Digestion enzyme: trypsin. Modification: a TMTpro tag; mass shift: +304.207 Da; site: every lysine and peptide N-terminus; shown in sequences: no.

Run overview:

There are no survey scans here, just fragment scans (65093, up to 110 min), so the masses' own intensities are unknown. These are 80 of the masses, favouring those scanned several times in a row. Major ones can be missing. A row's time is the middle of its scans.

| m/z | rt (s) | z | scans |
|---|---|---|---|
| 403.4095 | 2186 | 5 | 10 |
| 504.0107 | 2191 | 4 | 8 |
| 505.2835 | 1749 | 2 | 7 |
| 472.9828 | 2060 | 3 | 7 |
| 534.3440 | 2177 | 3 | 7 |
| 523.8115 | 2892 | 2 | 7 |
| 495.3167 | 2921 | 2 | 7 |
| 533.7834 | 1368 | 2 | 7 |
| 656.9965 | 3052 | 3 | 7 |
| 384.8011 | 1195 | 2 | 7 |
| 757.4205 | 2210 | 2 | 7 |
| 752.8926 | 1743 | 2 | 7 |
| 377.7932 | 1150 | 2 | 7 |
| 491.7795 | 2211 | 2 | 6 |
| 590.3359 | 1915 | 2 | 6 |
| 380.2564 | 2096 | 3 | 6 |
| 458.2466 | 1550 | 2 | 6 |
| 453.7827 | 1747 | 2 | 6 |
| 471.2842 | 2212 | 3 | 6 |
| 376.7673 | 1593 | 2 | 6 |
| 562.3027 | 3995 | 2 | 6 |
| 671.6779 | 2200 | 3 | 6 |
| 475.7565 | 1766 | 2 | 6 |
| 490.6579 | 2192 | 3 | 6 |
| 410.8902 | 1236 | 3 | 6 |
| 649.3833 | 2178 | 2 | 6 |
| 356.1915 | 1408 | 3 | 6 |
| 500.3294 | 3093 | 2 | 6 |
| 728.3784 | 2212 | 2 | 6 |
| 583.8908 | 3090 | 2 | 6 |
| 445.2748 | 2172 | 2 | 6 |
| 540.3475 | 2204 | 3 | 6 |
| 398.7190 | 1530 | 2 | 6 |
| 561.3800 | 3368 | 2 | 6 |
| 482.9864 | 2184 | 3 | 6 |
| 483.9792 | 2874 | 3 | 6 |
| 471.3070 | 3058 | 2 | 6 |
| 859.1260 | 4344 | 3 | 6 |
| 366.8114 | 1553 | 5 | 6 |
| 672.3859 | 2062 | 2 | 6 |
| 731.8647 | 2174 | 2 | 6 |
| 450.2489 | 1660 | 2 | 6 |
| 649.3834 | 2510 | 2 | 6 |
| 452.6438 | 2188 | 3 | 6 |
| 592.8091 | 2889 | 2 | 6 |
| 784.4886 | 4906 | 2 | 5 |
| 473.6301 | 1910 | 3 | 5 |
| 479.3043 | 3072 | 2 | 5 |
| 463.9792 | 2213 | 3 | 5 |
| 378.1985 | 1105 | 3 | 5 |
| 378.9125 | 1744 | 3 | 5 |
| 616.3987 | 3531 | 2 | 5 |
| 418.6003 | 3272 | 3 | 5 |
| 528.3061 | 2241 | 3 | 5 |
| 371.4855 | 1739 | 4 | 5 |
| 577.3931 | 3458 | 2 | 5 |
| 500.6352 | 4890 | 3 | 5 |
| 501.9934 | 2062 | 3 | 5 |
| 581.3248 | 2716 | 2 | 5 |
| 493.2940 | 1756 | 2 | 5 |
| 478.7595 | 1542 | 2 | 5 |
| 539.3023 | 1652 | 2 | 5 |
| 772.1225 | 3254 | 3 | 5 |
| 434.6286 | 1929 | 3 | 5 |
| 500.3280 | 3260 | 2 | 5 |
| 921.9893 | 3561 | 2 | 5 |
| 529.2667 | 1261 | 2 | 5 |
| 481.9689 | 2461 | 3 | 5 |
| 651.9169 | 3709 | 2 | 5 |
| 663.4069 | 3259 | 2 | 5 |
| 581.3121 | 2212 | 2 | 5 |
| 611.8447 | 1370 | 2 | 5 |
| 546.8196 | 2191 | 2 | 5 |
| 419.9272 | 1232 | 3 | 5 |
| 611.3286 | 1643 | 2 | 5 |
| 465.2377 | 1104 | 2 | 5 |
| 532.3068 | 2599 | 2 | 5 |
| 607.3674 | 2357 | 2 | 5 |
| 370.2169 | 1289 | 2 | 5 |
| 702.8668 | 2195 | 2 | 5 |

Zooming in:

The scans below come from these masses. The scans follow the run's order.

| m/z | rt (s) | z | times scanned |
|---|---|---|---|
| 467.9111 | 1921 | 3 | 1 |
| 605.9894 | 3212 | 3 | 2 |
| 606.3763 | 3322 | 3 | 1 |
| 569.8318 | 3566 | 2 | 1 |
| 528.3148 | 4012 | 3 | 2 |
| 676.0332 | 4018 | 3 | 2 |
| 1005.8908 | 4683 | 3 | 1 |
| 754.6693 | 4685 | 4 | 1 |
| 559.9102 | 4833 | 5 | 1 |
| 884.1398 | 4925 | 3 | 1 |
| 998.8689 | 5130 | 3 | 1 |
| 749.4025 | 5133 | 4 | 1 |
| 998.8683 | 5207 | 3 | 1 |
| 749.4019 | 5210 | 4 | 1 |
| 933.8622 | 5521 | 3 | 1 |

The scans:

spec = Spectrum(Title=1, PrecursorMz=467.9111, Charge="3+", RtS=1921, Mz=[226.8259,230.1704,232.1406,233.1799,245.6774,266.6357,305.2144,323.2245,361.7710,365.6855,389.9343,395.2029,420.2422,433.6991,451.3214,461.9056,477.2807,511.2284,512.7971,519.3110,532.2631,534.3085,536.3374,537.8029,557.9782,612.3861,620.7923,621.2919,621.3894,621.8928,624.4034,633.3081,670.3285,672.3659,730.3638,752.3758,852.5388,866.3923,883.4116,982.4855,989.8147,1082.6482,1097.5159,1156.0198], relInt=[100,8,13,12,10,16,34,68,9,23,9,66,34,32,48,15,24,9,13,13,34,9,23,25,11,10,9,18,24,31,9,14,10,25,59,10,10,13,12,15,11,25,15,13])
Explained peaks: y2 = 232.14; y4^2 = 266.64; intact tag = 305.21; y6^2 = 365.69; y3 = 395.20; b1 = 420.24; y7-NH3^2 = 433.70; precursor-H2O^3 = 461.91; b2 = 519.31; y4 = 532.26; y5 = 633.31; b3 = 672.37; y6 = 730.36; y7-NH3 = 866.39; y7 = 883.41; y8 = 982.49
Match: DVH[Oxidation]PTHYGR (fairly high)

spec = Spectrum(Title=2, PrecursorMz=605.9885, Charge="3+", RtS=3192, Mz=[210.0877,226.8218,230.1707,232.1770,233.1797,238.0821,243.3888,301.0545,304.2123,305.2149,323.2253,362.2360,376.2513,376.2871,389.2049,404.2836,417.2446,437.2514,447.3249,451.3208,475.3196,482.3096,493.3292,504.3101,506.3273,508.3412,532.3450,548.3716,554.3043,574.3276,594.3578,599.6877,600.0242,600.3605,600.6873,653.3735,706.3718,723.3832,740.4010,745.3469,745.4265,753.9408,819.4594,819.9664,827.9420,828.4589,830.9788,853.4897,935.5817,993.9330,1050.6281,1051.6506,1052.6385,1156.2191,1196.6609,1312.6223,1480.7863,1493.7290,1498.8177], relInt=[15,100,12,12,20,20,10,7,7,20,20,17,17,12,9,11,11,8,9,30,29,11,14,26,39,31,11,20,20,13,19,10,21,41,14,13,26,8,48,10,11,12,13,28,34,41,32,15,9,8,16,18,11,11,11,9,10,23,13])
Explained peaks: intact tag = 305.21; b1 = 376.25; y3 = 417.24; b2 = 504.31; y4 = 554.30; y5 = 653.37; b4 = 706.37; y6-NH3 = 723.38; y6 = 740.40; y7 = 853.49
Match: AQSDADALSVHLER (high)

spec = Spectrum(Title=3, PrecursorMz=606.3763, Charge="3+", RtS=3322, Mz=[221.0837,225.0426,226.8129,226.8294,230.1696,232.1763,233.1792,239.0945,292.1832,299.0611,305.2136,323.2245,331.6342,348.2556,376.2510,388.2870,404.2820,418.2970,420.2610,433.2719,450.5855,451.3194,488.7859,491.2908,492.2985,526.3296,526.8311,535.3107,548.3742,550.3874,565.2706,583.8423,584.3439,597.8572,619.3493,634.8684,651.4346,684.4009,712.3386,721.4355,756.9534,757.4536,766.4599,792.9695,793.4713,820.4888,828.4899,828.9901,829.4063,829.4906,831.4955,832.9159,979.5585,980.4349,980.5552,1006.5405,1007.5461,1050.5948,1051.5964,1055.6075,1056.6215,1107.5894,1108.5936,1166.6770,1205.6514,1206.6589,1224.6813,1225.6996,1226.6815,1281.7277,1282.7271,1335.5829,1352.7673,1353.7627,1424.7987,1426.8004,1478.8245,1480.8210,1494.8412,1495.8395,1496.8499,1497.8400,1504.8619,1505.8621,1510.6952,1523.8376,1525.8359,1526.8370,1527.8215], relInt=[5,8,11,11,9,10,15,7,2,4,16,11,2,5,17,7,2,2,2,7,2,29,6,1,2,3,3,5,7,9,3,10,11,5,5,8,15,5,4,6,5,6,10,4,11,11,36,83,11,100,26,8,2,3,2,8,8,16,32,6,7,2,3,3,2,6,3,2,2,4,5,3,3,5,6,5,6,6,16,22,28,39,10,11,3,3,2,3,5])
Explained peaks: intact tag = 305.21; a1 = 348.26; b1 = 376.25; b2 = 433.27; y1 = 451.32; b4^2 = 526.33; b4^2+i = 526.83; y2 = 550.39; b5^2 = 583.84; b5^2+i = 584.34; b3 = 619.35; y3 = 651.43; y7^2 = 721.44; y4 = 766.46; b5 = 1166.68
Match: AGWKDTVK (fairly high)

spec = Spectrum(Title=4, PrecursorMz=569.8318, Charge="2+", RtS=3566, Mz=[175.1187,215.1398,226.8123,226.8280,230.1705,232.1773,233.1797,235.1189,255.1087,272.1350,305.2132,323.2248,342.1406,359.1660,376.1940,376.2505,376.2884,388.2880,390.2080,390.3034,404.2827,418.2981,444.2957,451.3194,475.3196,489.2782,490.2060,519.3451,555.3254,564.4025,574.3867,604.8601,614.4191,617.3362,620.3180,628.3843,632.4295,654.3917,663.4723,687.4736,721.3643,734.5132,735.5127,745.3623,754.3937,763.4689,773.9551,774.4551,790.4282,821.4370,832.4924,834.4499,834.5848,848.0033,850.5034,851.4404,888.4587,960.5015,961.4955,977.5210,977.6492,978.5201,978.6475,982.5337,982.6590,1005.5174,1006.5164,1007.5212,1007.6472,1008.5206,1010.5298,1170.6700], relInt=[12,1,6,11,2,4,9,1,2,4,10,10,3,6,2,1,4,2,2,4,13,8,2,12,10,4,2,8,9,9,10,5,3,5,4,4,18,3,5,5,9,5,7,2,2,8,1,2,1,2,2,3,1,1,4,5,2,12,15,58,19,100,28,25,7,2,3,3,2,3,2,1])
Explained peaks: y1 = 175.12; y2-NH3 = 272.14; intact tag = 305.21; y3-NH3 = 359.17; y3 = 376.19; a1 = 390.30; b1 = 418.30; y4-NH3 = 490.21; b2 = 519.35; b3-H2O = 614.42; y5 = 620.32; b3 = 632.43; y6 = 721.36; b4 = 763.47; b5-H2O = 832.49; b5 = 850.50
Match: LTLMSNR (high)

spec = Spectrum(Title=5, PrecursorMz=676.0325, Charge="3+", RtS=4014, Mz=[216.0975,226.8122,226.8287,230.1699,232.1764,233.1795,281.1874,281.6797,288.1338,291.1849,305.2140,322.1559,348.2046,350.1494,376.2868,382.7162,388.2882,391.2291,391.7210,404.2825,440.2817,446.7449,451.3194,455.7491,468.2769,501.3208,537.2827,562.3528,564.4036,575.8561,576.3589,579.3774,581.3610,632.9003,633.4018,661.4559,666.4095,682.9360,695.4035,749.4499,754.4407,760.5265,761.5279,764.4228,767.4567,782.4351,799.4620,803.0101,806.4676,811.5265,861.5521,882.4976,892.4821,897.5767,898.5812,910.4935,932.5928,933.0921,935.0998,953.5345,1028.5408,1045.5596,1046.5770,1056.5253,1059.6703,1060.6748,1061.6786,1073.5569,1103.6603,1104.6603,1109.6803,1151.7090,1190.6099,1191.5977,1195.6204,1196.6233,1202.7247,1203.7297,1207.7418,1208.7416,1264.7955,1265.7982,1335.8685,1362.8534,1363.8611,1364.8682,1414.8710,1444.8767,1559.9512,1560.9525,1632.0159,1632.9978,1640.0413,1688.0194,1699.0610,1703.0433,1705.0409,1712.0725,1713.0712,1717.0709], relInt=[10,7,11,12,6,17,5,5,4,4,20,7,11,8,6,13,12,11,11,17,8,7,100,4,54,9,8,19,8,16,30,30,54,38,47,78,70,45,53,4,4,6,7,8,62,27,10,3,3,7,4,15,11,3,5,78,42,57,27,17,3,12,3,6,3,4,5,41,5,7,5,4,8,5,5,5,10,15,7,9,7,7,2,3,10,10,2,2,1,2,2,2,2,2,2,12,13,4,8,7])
Explained peaks: int(SQ) = 216.10; y2-NH3^2 = 281.68; int(WT) = 288.13; intact tag = 305.21; int(YW-CO) = 322.16; int(YW) = 350.15; a1 = 440.28; y1 = 451.32; b1 = 468.28; y2-NH3 = 562.35; y2 = 579.38; b2 = 581.36; y3 = 666.41; b3 = 695.40; y4-H2O = 749.45; a4 = 754.44; b4-H2O = 764.42; y4 = 767.46; b4 = 782.44; a5 = 882.50; b5-H2O = 892.48; b5 = 910.49; y5 = 953.53; a6 = 1045.56; b6-NH3 = 1056.53; b6 = 1073.56
Match: YINSQYWTSQK (high)
Looks chimeric with: VQKGELVPLK (3+), giving y2 = 564.40; y3 = 661.46; y4 = 760.53; y7 = 1059.67; b7 = 1362.85

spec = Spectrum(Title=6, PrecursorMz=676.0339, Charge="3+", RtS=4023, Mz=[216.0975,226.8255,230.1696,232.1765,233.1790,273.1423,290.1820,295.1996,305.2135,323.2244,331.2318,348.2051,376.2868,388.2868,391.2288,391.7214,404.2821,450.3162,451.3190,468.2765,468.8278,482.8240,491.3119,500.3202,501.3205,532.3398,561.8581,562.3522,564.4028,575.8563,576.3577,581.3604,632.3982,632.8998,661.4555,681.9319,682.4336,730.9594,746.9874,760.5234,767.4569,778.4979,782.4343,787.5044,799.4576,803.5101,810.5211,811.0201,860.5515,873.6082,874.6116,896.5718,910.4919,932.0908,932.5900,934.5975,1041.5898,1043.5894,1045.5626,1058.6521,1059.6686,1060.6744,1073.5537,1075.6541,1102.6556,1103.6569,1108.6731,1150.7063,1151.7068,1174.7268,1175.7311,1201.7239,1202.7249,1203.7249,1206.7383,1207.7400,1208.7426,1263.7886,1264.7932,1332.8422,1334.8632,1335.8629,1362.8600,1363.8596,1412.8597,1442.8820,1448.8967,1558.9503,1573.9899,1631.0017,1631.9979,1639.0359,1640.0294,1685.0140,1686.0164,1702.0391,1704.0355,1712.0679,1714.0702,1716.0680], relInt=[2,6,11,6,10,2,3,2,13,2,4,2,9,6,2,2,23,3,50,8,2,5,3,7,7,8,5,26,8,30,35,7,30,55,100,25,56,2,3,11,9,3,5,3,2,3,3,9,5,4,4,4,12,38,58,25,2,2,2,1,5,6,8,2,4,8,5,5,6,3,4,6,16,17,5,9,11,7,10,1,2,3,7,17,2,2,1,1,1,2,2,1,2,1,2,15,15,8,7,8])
The same precursor as scan 5 and at about the same time. Recurring here: that scan's b1, b2, b4, b5, b6, y1 and y4.
Explained peaks: intact tag = 305.21; y1 = 451.32; b1 = 468.28; y2-NH3 = 562.35; b2 = 581.36; y4 = 767.46; b4 = 782.43; b5 = 910.49; a6 = 1045.56; b6 = 1073.55
Match: YINSQYWTSQK (fairly high)
Looks chimeric with: VQKGELVPLK (3+), giving b2 = 532.34; y2 = 564.40; y3 = 661.46; y4 = 760.52; y5 = 873.61; y7 = 1059.67; b5 = 1150.71; b6 = 1263.79; b7 = 1362.86

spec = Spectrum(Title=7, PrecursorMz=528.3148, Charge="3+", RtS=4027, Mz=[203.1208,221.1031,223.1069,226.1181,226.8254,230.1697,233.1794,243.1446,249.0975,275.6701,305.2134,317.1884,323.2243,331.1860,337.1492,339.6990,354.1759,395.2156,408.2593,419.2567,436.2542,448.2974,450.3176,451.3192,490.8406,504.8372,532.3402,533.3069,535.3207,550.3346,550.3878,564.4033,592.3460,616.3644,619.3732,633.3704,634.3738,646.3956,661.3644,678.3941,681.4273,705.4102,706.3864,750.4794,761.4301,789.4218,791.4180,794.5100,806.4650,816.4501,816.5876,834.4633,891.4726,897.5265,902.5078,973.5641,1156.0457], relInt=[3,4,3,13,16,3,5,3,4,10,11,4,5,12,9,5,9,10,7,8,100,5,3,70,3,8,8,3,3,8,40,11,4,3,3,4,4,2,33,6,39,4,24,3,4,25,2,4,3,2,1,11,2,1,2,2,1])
Explained peaks: int(PQ) = 226.12; intact tag = 305.21; int(PQQ) = 354.18; a1 = 408.26; b1 = 436.25; y1 = 451.32; b2 = 533.31; y2 = 550.39; a3 = 633.37; b3 = 661.36; y3 = 681.43; a4 = 761.43; b4 = 789.42; y4 = 794.51; b5 = 902.51
Match: MPQQIMVK (high)

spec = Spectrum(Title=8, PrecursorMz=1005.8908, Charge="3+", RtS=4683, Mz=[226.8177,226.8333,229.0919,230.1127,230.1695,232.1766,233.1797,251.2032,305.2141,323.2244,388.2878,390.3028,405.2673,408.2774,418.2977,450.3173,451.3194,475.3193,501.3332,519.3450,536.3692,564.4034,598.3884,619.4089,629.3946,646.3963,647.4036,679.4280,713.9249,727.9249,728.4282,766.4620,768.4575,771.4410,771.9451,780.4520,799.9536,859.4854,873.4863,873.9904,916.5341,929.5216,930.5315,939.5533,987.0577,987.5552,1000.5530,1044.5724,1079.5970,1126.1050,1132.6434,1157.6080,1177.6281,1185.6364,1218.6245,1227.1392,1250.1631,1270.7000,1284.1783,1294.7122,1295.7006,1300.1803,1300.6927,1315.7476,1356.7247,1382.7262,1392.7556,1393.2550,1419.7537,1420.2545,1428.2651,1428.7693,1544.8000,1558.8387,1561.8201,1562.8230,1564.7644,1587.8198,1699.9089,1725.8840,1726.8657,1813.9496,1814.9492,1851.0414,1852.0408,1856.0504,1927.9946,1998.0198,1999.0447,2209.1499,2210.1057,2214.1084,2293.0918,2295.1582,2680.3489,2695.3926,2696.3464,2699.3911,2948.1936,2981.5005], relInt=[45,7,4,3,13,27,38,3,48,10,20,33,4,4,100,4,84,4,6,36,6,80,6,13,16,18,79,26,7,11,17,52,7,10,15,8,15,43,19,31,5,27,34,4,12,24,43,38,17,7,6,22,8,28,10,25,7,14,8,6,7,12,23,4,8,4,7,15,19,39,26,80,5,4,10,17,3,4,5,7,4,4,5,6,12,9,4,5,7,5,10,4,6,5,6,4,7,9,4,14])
Explained peaks: int(NN) = 229.09; int(TQ) = 230.11; intact tag = 305.21; a1 = 390.30; b1 = 418.30; y1 = 451.32; b2-H2O = 501.33; b2 = 519.35; y2 = 564.40; a3 = 619.41; b3-H2O = 629.39; b6^2 = 646.40; b3 = 647.40; y3 = 679.43; b7^2 = 727.92; b7^2+i = 728.43; y4 = 766.46; b8^2 = 771.44; b8^2+i = 771.95; b9^2 = 799.95; b5 = 859.49; b10^2 = 873.49; b10^2+i = 873.99; y5 = 929.52; b12^2 = 987.06; b12^2+i = 987.56; y7 = 1157.61; y8 = 1270.70; y11-NH3 = 1544.80; y11 = 1561.82; y11+i = 1562.82
Match: ITQPDKYSGFLNNYSDLK (high)

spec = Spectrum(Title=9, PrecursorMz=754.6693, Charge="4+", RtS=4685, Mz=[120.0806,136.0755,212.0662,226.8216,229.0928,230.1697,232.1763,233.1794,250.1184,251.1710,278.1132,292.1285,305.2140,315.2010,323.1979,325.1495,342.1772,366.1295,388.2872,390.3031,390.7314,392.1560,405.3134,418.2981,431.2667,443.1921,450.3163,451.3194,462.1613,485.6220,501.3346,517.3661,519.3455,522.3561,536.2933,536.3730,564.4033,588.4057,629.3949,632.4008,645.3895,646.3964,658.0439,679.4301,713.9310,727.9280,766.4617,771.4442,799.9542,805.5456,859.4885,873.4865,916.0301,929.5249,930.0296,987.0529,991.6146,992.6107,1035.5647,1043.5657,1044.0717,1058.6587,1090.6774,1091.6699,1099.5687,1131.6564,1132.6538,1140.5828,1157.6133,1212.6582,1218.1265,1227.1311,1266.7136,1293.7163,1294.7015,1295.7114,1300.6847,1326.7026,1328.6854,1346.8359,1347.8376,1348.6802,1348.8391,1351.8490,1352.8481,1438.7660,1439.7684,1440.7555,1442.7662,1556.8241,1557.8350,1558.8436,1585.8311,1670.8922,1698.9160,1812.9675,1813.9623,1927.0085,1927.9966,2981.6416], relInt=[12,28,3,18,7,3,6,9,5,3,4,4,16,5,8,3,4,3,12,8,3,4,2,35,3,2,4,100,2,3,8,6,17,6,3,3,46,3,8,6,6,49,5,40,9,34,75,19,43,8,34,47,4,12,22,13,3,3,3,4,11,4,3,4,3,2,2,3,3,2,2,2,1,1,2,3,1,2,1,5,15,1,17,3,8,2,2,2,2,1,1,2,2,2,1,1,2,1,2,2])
Same neutral mass as scan 8, in a different charge state and at about the same time. Shared peaks include that scan's b10^2, b12^2, y1, y2, y3, y4, y5 and y7.
Explained peaks: immonium F = 120.08; immonium Y = 136.08; int(NN) = 229.09; int(NY-CO) = 250.12; int(NY) = 278.11; int(SGF) = 292.13; intact tag = 305.21; int(LNN) = 342.18; int(YSD) = 366.13; a1 = 390.30; int(NNY) = 392.16; b1 = 418.30; y1 = 451.32; b2-H2O = 501.33; b2 = 519.35; y2 = 564.40; b3-H2O = 629.39; int(PDK) = 645.39; b6^2 = 646.40; y3 = 679.43; b7^2 = 727.93; y4 = 766.46; b8^2 = 771.44; b9^2 = 799.95; b5 = 859.49; b10^2 = 873.49; y5 = 929.52; b11^2 = 930.03; b12^2 = 987.05; b13-NH3^2 = 1035.56; y6 = 1043.57; b13^2 = 1044.07; y7-NH3 = 1140.58; y7 = 1157.61; b16-NH3^2 = 1218.13
Match: ITQPDKYSGFLNNYSDLK (high)

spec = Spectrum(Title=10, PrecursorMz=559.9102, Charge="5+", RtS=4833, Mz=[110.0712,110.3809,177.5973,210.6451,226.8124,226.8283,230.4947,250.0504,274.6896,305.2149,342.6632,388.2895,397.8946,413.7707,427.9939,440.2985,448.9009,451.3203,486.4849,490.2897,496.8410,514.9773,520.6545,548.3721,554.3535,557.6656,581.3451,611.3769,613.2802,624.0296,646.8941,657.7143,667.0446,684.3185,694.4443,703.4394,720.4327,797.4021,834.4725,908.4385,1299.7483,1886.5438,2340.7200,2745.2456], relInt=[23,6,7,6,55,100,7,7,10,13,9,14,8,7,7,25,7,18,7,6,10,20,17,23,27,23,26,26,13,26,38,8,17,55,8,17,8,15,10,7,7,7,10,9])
Explained peaks: immonium H = 110.07; intact tag = 305.21; y6^2 = 342.66; b3^2 = 440.30; b4^2 = 496.84; b9^3 = 514.98; b5^2 = 554.35; b10^3 = 557.67; b11^3 = 581.35; b6^2 = 611.38; y5 = 613.28; b12^3 = 624.03; b7^2 = 646.89; b13^3 = 667.04; y6 = 684.32; b8^2 = 703.44; y7 = 797.40; y8-H2O = 908.44
Match: KAAIDNAIHQAQELAN[Ammonia-loss]GFHR (medium)

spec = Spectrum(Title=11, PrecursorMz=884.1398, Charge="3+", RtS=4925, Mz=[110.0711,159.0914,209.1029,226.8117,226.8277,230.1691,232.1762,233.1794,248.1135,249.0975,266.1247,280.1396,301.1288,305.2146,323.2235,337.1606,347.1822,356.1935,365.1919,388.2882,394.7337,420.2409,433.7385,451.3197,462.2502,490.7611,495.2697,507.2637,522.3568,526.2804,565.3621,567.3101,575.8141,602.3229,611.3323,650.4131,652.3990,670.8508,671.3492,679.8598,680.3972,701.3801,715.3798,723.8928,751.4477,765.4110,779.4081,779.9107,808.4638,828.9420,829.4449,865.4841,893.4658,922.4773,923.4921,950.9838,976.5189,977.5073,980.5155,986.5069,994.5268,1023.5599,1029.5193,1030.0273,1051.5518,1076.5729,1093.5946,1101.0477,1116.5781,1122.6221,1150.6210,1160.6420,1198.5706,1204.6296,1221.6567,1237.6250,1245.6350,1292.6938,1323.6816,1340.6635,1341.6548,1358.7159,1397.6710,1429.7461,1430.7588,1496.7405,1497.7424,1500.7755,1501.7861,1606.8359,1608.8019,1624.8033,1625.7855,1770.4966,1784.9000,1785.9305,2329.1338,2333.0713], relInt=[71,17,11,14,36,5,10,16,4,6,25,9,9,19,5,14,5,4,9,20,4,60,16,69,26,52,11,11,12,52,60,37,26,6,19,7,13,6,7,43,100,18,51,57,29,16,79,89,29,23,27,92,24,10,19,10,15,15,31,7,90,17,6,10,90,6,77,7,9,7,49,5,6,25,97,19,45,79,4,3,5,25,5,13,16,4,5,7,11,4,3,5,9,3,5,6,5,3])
Explained peaks: immonium H = 110.07; immonium W = 159.09; int(AH) = 209.10; int(HQ) = 266.12; int(AAH) = 280.14; int(WN) = 301.13; intact tag = 305.21; int(AHQ) = 337.16; int(HQV) = 365.19; b1 = 420.24; y1 = 451.32; y2 = 565.36; b2 = 567.31; y8-H2O^2 = 602.32; y8^2 = 611.33; a3 = 652.40; y9-H2O^2 = 670.85; y9-NH3^2 = 671.35; y9^2 = 679.86; b3 = 680.40; b11^2 = 715.38; y3 = 751.45; b12^2 = 779.41; b12^2+i = 779.91; y4 = 808.46; b13^2 = 828.94; b13^2+i = 829.44; y5 = 865.48; b14^2 = 893.47; b5 = 923.49; y6-H2O = 976.52; y6-NH3 = 977.51; b6 = 980.52; y6 = 994.53; a7 = 1023.56; b7 = 1051.55; y7-NH3 = 1076.57; y7 = 1093.59; a8 = 1122.62; b8 = 1150.62; y8-NH3 = 1204.63; b9 = 1221.66; b10 = 1292.69; y9 = 1358.72; b11 = 1429.75; b11+i = 1430.76; y11 = 1500.78; y11+i = 1501.79; b14 = 1785.93
Match: DFLWGGAVAAHQVEGGWNK (high)

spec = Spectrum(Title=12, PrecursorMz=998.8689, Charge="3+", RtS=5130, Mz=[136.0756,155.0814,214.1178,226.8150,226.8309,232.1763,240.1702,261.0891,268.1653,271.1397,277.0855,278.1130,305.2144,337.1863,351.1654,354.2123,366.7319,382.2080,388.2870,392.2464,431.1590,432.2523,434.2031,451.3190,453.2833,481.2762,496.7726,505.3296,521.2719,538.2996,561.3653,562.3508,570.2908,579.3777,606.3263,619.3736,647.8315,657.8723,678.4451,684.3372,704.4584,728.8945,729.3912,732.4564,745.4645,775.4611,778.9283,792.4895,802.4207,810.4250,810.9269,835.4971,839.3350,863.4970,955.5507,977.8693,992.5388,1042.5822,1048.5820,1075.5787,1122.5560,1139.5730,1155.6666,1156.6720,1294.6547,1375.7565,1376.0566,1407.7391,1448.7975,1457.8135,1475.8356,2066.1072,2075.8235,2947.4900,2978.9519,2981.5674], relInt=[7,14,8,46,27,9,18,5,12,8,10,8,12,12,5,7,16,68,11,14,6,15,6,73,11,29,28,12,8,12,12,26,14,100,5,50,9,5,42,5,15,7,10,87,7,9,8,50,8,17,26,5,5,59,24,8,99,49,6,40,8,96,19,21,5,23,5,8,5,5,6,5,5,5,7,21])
Explained peaks: immonium Y = 136.08; int(PG) = 155.08; int(NV) = 214.12; int(ME) = 261.09; int(PGL) = 268.17; int(NVG) = 271.14; int(EM[Oxidation]) = 277.09; int(YN) = 278.11; intact tag = 305.21; int(PGLN) = 382.21; b1 = 392.25; int(EM[Oxidation]PG) = 431.16; int(NVGY) = 434.20; y1 = 451.32; int(PGLNV) = 481.28; b2 = 505.33; int(PGLNVG) = 538.30; y2-H2O = 561.37; y2-NH3 = 562.35; y2 = 579.38; b3 = 619.37; y3 = 678.45; a4 = 704.46; b4 = 732.46; y4-NH3 = 775.46; y4 = 792.49; a5 = 835.50; b5 = 863.50; y5 = 955.55; b6 = 992.54; y6 = 1042.58; b7-CH4SO = 1075.58; b7-NH3 = 1122.56; b7 = 1139.57; y7 = 1155.67; y7+i = 1156.67; y9 = 1375.76
Match: SINLMEM[Oxidation]PGLNVGYLSYNVQK (high)

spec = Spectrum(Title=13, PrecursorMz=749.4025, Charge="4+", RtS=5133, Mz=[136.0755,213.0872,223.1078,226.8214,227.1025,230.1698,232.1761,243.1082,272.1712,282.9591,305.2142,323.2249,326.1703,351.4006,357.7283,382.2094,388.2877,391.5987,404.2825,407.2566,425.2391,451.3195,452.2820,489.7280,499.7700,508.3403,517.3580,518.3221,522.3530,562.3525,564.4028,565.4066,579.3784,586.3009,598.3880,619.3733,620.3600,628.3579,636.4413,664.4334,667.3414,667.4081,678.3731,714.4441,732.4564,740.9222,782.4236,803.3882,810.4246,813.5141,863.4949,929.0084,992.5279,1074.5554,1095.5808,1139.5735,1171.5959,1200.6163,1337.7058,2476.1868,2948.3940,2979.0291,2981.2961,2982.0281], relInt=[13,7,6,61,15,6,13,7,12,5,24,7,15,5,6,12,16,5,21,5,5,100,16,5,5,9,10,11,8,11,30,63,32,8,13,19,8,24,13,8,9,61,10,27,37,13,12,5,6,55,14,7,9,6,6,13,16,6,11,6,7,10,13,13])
Same neutral mass as scan 12, at another charge and at about the same time. The peaks in common include scan 12's b3, b4, b5, b7, y1 and y2.
Explained peaks: immonium Y = 136.08; intact tag = 305.21; int(PGLN) = 382.21; y1 = 451.32; y2-NH3 = 562.35; y2 = 579.38; b3 = 619.37; b4-H2O = 714.44; b4 = 732.46; b5 = 863.49; b7 = 1139.57
Match: SINLMEM[Oxidation]PGLNVGYLSYNVQK (fairly high)

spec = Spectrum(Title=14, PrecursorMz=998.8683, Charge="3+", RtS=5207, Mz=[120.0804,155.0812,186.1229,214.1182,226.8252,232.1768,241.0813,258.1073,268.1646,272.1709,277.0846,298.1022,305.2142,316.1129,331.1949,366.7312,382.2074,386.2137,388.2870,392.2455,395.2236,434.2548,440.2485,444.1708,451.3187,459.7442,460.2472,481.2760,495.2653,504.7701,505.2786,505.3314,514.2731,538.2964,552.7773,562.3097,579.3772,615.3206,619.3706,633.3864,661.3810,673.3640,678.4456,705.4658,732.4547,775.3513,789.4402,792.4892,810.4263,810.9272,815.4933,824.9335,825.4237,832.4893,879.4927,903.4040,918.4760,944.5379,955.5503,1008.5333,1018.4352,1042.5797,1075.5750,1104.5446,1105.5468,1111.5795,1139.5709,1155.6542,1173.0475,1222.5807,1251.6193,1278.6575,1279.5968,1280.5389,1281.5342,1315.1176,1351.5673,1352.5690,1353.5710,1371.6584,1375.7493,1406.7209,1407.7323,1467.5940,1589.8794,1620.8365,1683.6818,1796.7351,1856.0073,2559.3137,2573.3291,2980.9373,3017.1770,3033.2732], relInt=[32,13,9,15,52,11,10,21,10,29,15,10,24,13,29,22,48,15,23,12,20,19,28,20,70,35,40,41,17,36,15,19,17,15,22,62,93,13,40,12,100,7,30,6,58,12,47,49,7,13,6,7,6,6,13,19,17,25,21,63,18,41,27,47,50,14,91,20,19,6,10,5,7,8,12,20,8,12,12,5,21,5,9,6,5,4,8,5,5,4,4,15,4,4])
Same precursor as scan 12. A modification may sit on another residue here, which would move the fragments between the two sites. The peaks in common include scan 12's b7, y1, y2, y3, y4, y5, y6 and y9.
Explained peaks: int(PGL) = 268.16; intact tag = 305.21; int(PGLN) = 382.21; b1 = 392.25; y1 = 451.32; int(PGLNV) = 481.28; b2 = 505.33; int(PGLNVG) = 538.30; y2 = 579.38; b3 = 619.37; y3 = 678.45; b4 = 732.45; y4 = 792.49; b5-CH4SO = 815.49; b5 = 879.49; b6-CH4SO = 944.54; y5 = 955.55; b6 = 1008.53; y6 = 1042.58; b7-CH4SO = 1075.58; a7 = 1111.58; b7 = 1139.57; y9 = 1375.75; b10 = 1406.72; y14 = 1856.01
Match: SINLM[Oxidation]EMPGLNVGYLSYNVQK (high)

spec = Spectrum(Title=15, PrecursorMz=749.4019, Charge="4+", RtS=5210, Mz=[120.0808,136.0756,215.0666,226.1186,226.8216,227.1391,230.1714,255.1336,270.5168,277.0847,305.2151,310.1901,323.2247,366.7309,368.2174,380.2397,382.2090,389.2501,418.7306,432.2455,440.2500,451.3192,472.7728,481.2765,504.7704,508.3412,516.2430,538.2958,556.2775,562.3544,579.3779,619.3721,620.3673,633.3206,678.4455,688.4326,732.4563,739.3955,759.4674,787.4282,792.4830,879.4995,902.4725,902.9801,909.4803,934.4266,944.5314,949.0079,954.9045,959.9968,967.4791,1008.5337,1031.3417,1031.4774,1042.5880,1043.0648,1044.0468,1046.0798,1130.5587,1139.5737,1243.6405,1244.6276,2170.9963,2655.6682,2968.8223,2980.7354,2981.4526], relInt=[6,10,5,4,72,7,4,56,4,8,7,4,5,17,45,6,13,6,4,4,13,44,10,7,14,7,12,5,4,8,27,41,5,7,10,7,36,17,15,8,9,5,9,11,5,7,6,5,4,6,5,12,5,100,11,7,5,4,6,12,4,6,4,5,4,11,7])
The same precursor as scan 13. A modification may sit on another residue here, which would move the fragments between the two sites. Recurring here: scan 13's b3, b4, b7, y1 and y2.
Explained peaks: immonium Y = 136.08; intact tag = 305.22; int(PGLN) = 382.21; y1 = 451.32; int(PGLNV) = 481.28; int(PGLNVG) = 538.30; y2-NH3 = 562.35; y2 = 579.38; b3 = 619.37; y3 = 678.45; b4 = 732.46; y4 = 792.48; b5 = 879.50; b6-CH4SO = 944.53; b6 = 1008.53; y6 = 1042.59; b7 = 1139.57
Match: SINLM[Oxidation]EMPGLNVGYLSYNVQK (high)

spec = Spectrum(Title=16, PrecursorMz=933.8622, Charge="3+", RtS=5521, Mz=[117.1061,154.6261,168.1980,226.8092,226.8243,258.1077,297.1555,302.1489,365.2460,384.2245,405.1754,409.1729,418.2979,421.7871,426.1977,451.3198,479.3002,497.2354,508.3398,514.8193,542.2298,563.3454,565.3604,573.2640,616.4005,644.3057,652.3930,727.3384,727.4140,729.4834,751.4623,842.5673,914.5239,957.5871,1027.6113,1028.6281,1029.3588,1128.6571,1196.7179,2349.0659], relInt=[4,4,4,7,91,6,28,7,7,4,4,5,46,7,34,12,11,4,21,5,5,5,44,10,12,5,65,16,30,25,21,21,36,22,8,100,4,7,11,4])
Explained peaks: int(QE) = 258.11; int(PAQ) = 297.16; int(QEF) = 405.18; b1 = 418.30; int(PAQE) = 426.20; y1 = 451.32; y2 = 508.34; y3 = 565.36; int(PAQEF) = 573.26; b3 = 616.40; int(PAQEFA) = 644.31; y4 = 652.39; b4 = 729.48; y5 = 751.46; b5 = 842.57; y6 = 914.52; b6 = 957.59; y7 = 1027.61; b7 = 1028.63; y8 = 1128.66; b9 = 1196.72
Match: LPTIIDAPAQEFATIYVSGGK (high)

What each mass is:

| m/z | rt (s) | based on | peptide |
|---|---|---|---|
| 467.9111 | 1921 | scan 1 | DVH[Oxidation]PTHYGR |
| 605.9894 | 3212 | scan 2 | AQSDADALSVHLER |
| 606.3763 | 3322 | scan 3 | AGWKDTVK |
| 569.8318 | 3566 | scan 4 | LTLMSNR |
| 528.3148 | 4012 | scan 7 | MPQQIMVK |
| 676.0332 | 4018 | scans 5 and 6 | YINSQYWTSQK |
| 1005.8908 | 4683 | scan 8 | ITQPDKYSGFLNNYSDLK |
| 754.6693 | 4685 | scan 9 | ITQPDKYSGFLNNYSDLK |
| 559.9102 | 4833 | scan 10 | KAAIDNAIHQAQELAN[Ammonia-loss]GFHR (uncertain) |
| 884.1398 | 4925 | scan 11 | DFLWGGAVAAHQVEGGWNK |
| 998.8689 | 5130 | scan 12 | SINLMEM[Oxidation]PGLNVGYLSYNVQK |
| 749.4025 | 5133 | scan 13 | SINLMEM[Oxidation]PGLNVGYLSYNVQK |
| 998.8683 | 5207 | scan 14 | SINLM[Oxidation]EMPGLNVGYLSYNVQK |
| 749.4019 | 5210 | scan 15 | SINLM[Oxidation]EMPGLNVGYLSYNVQK |
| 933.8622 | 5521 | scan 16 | LPTIIDAPAQEFATIYVSGGK |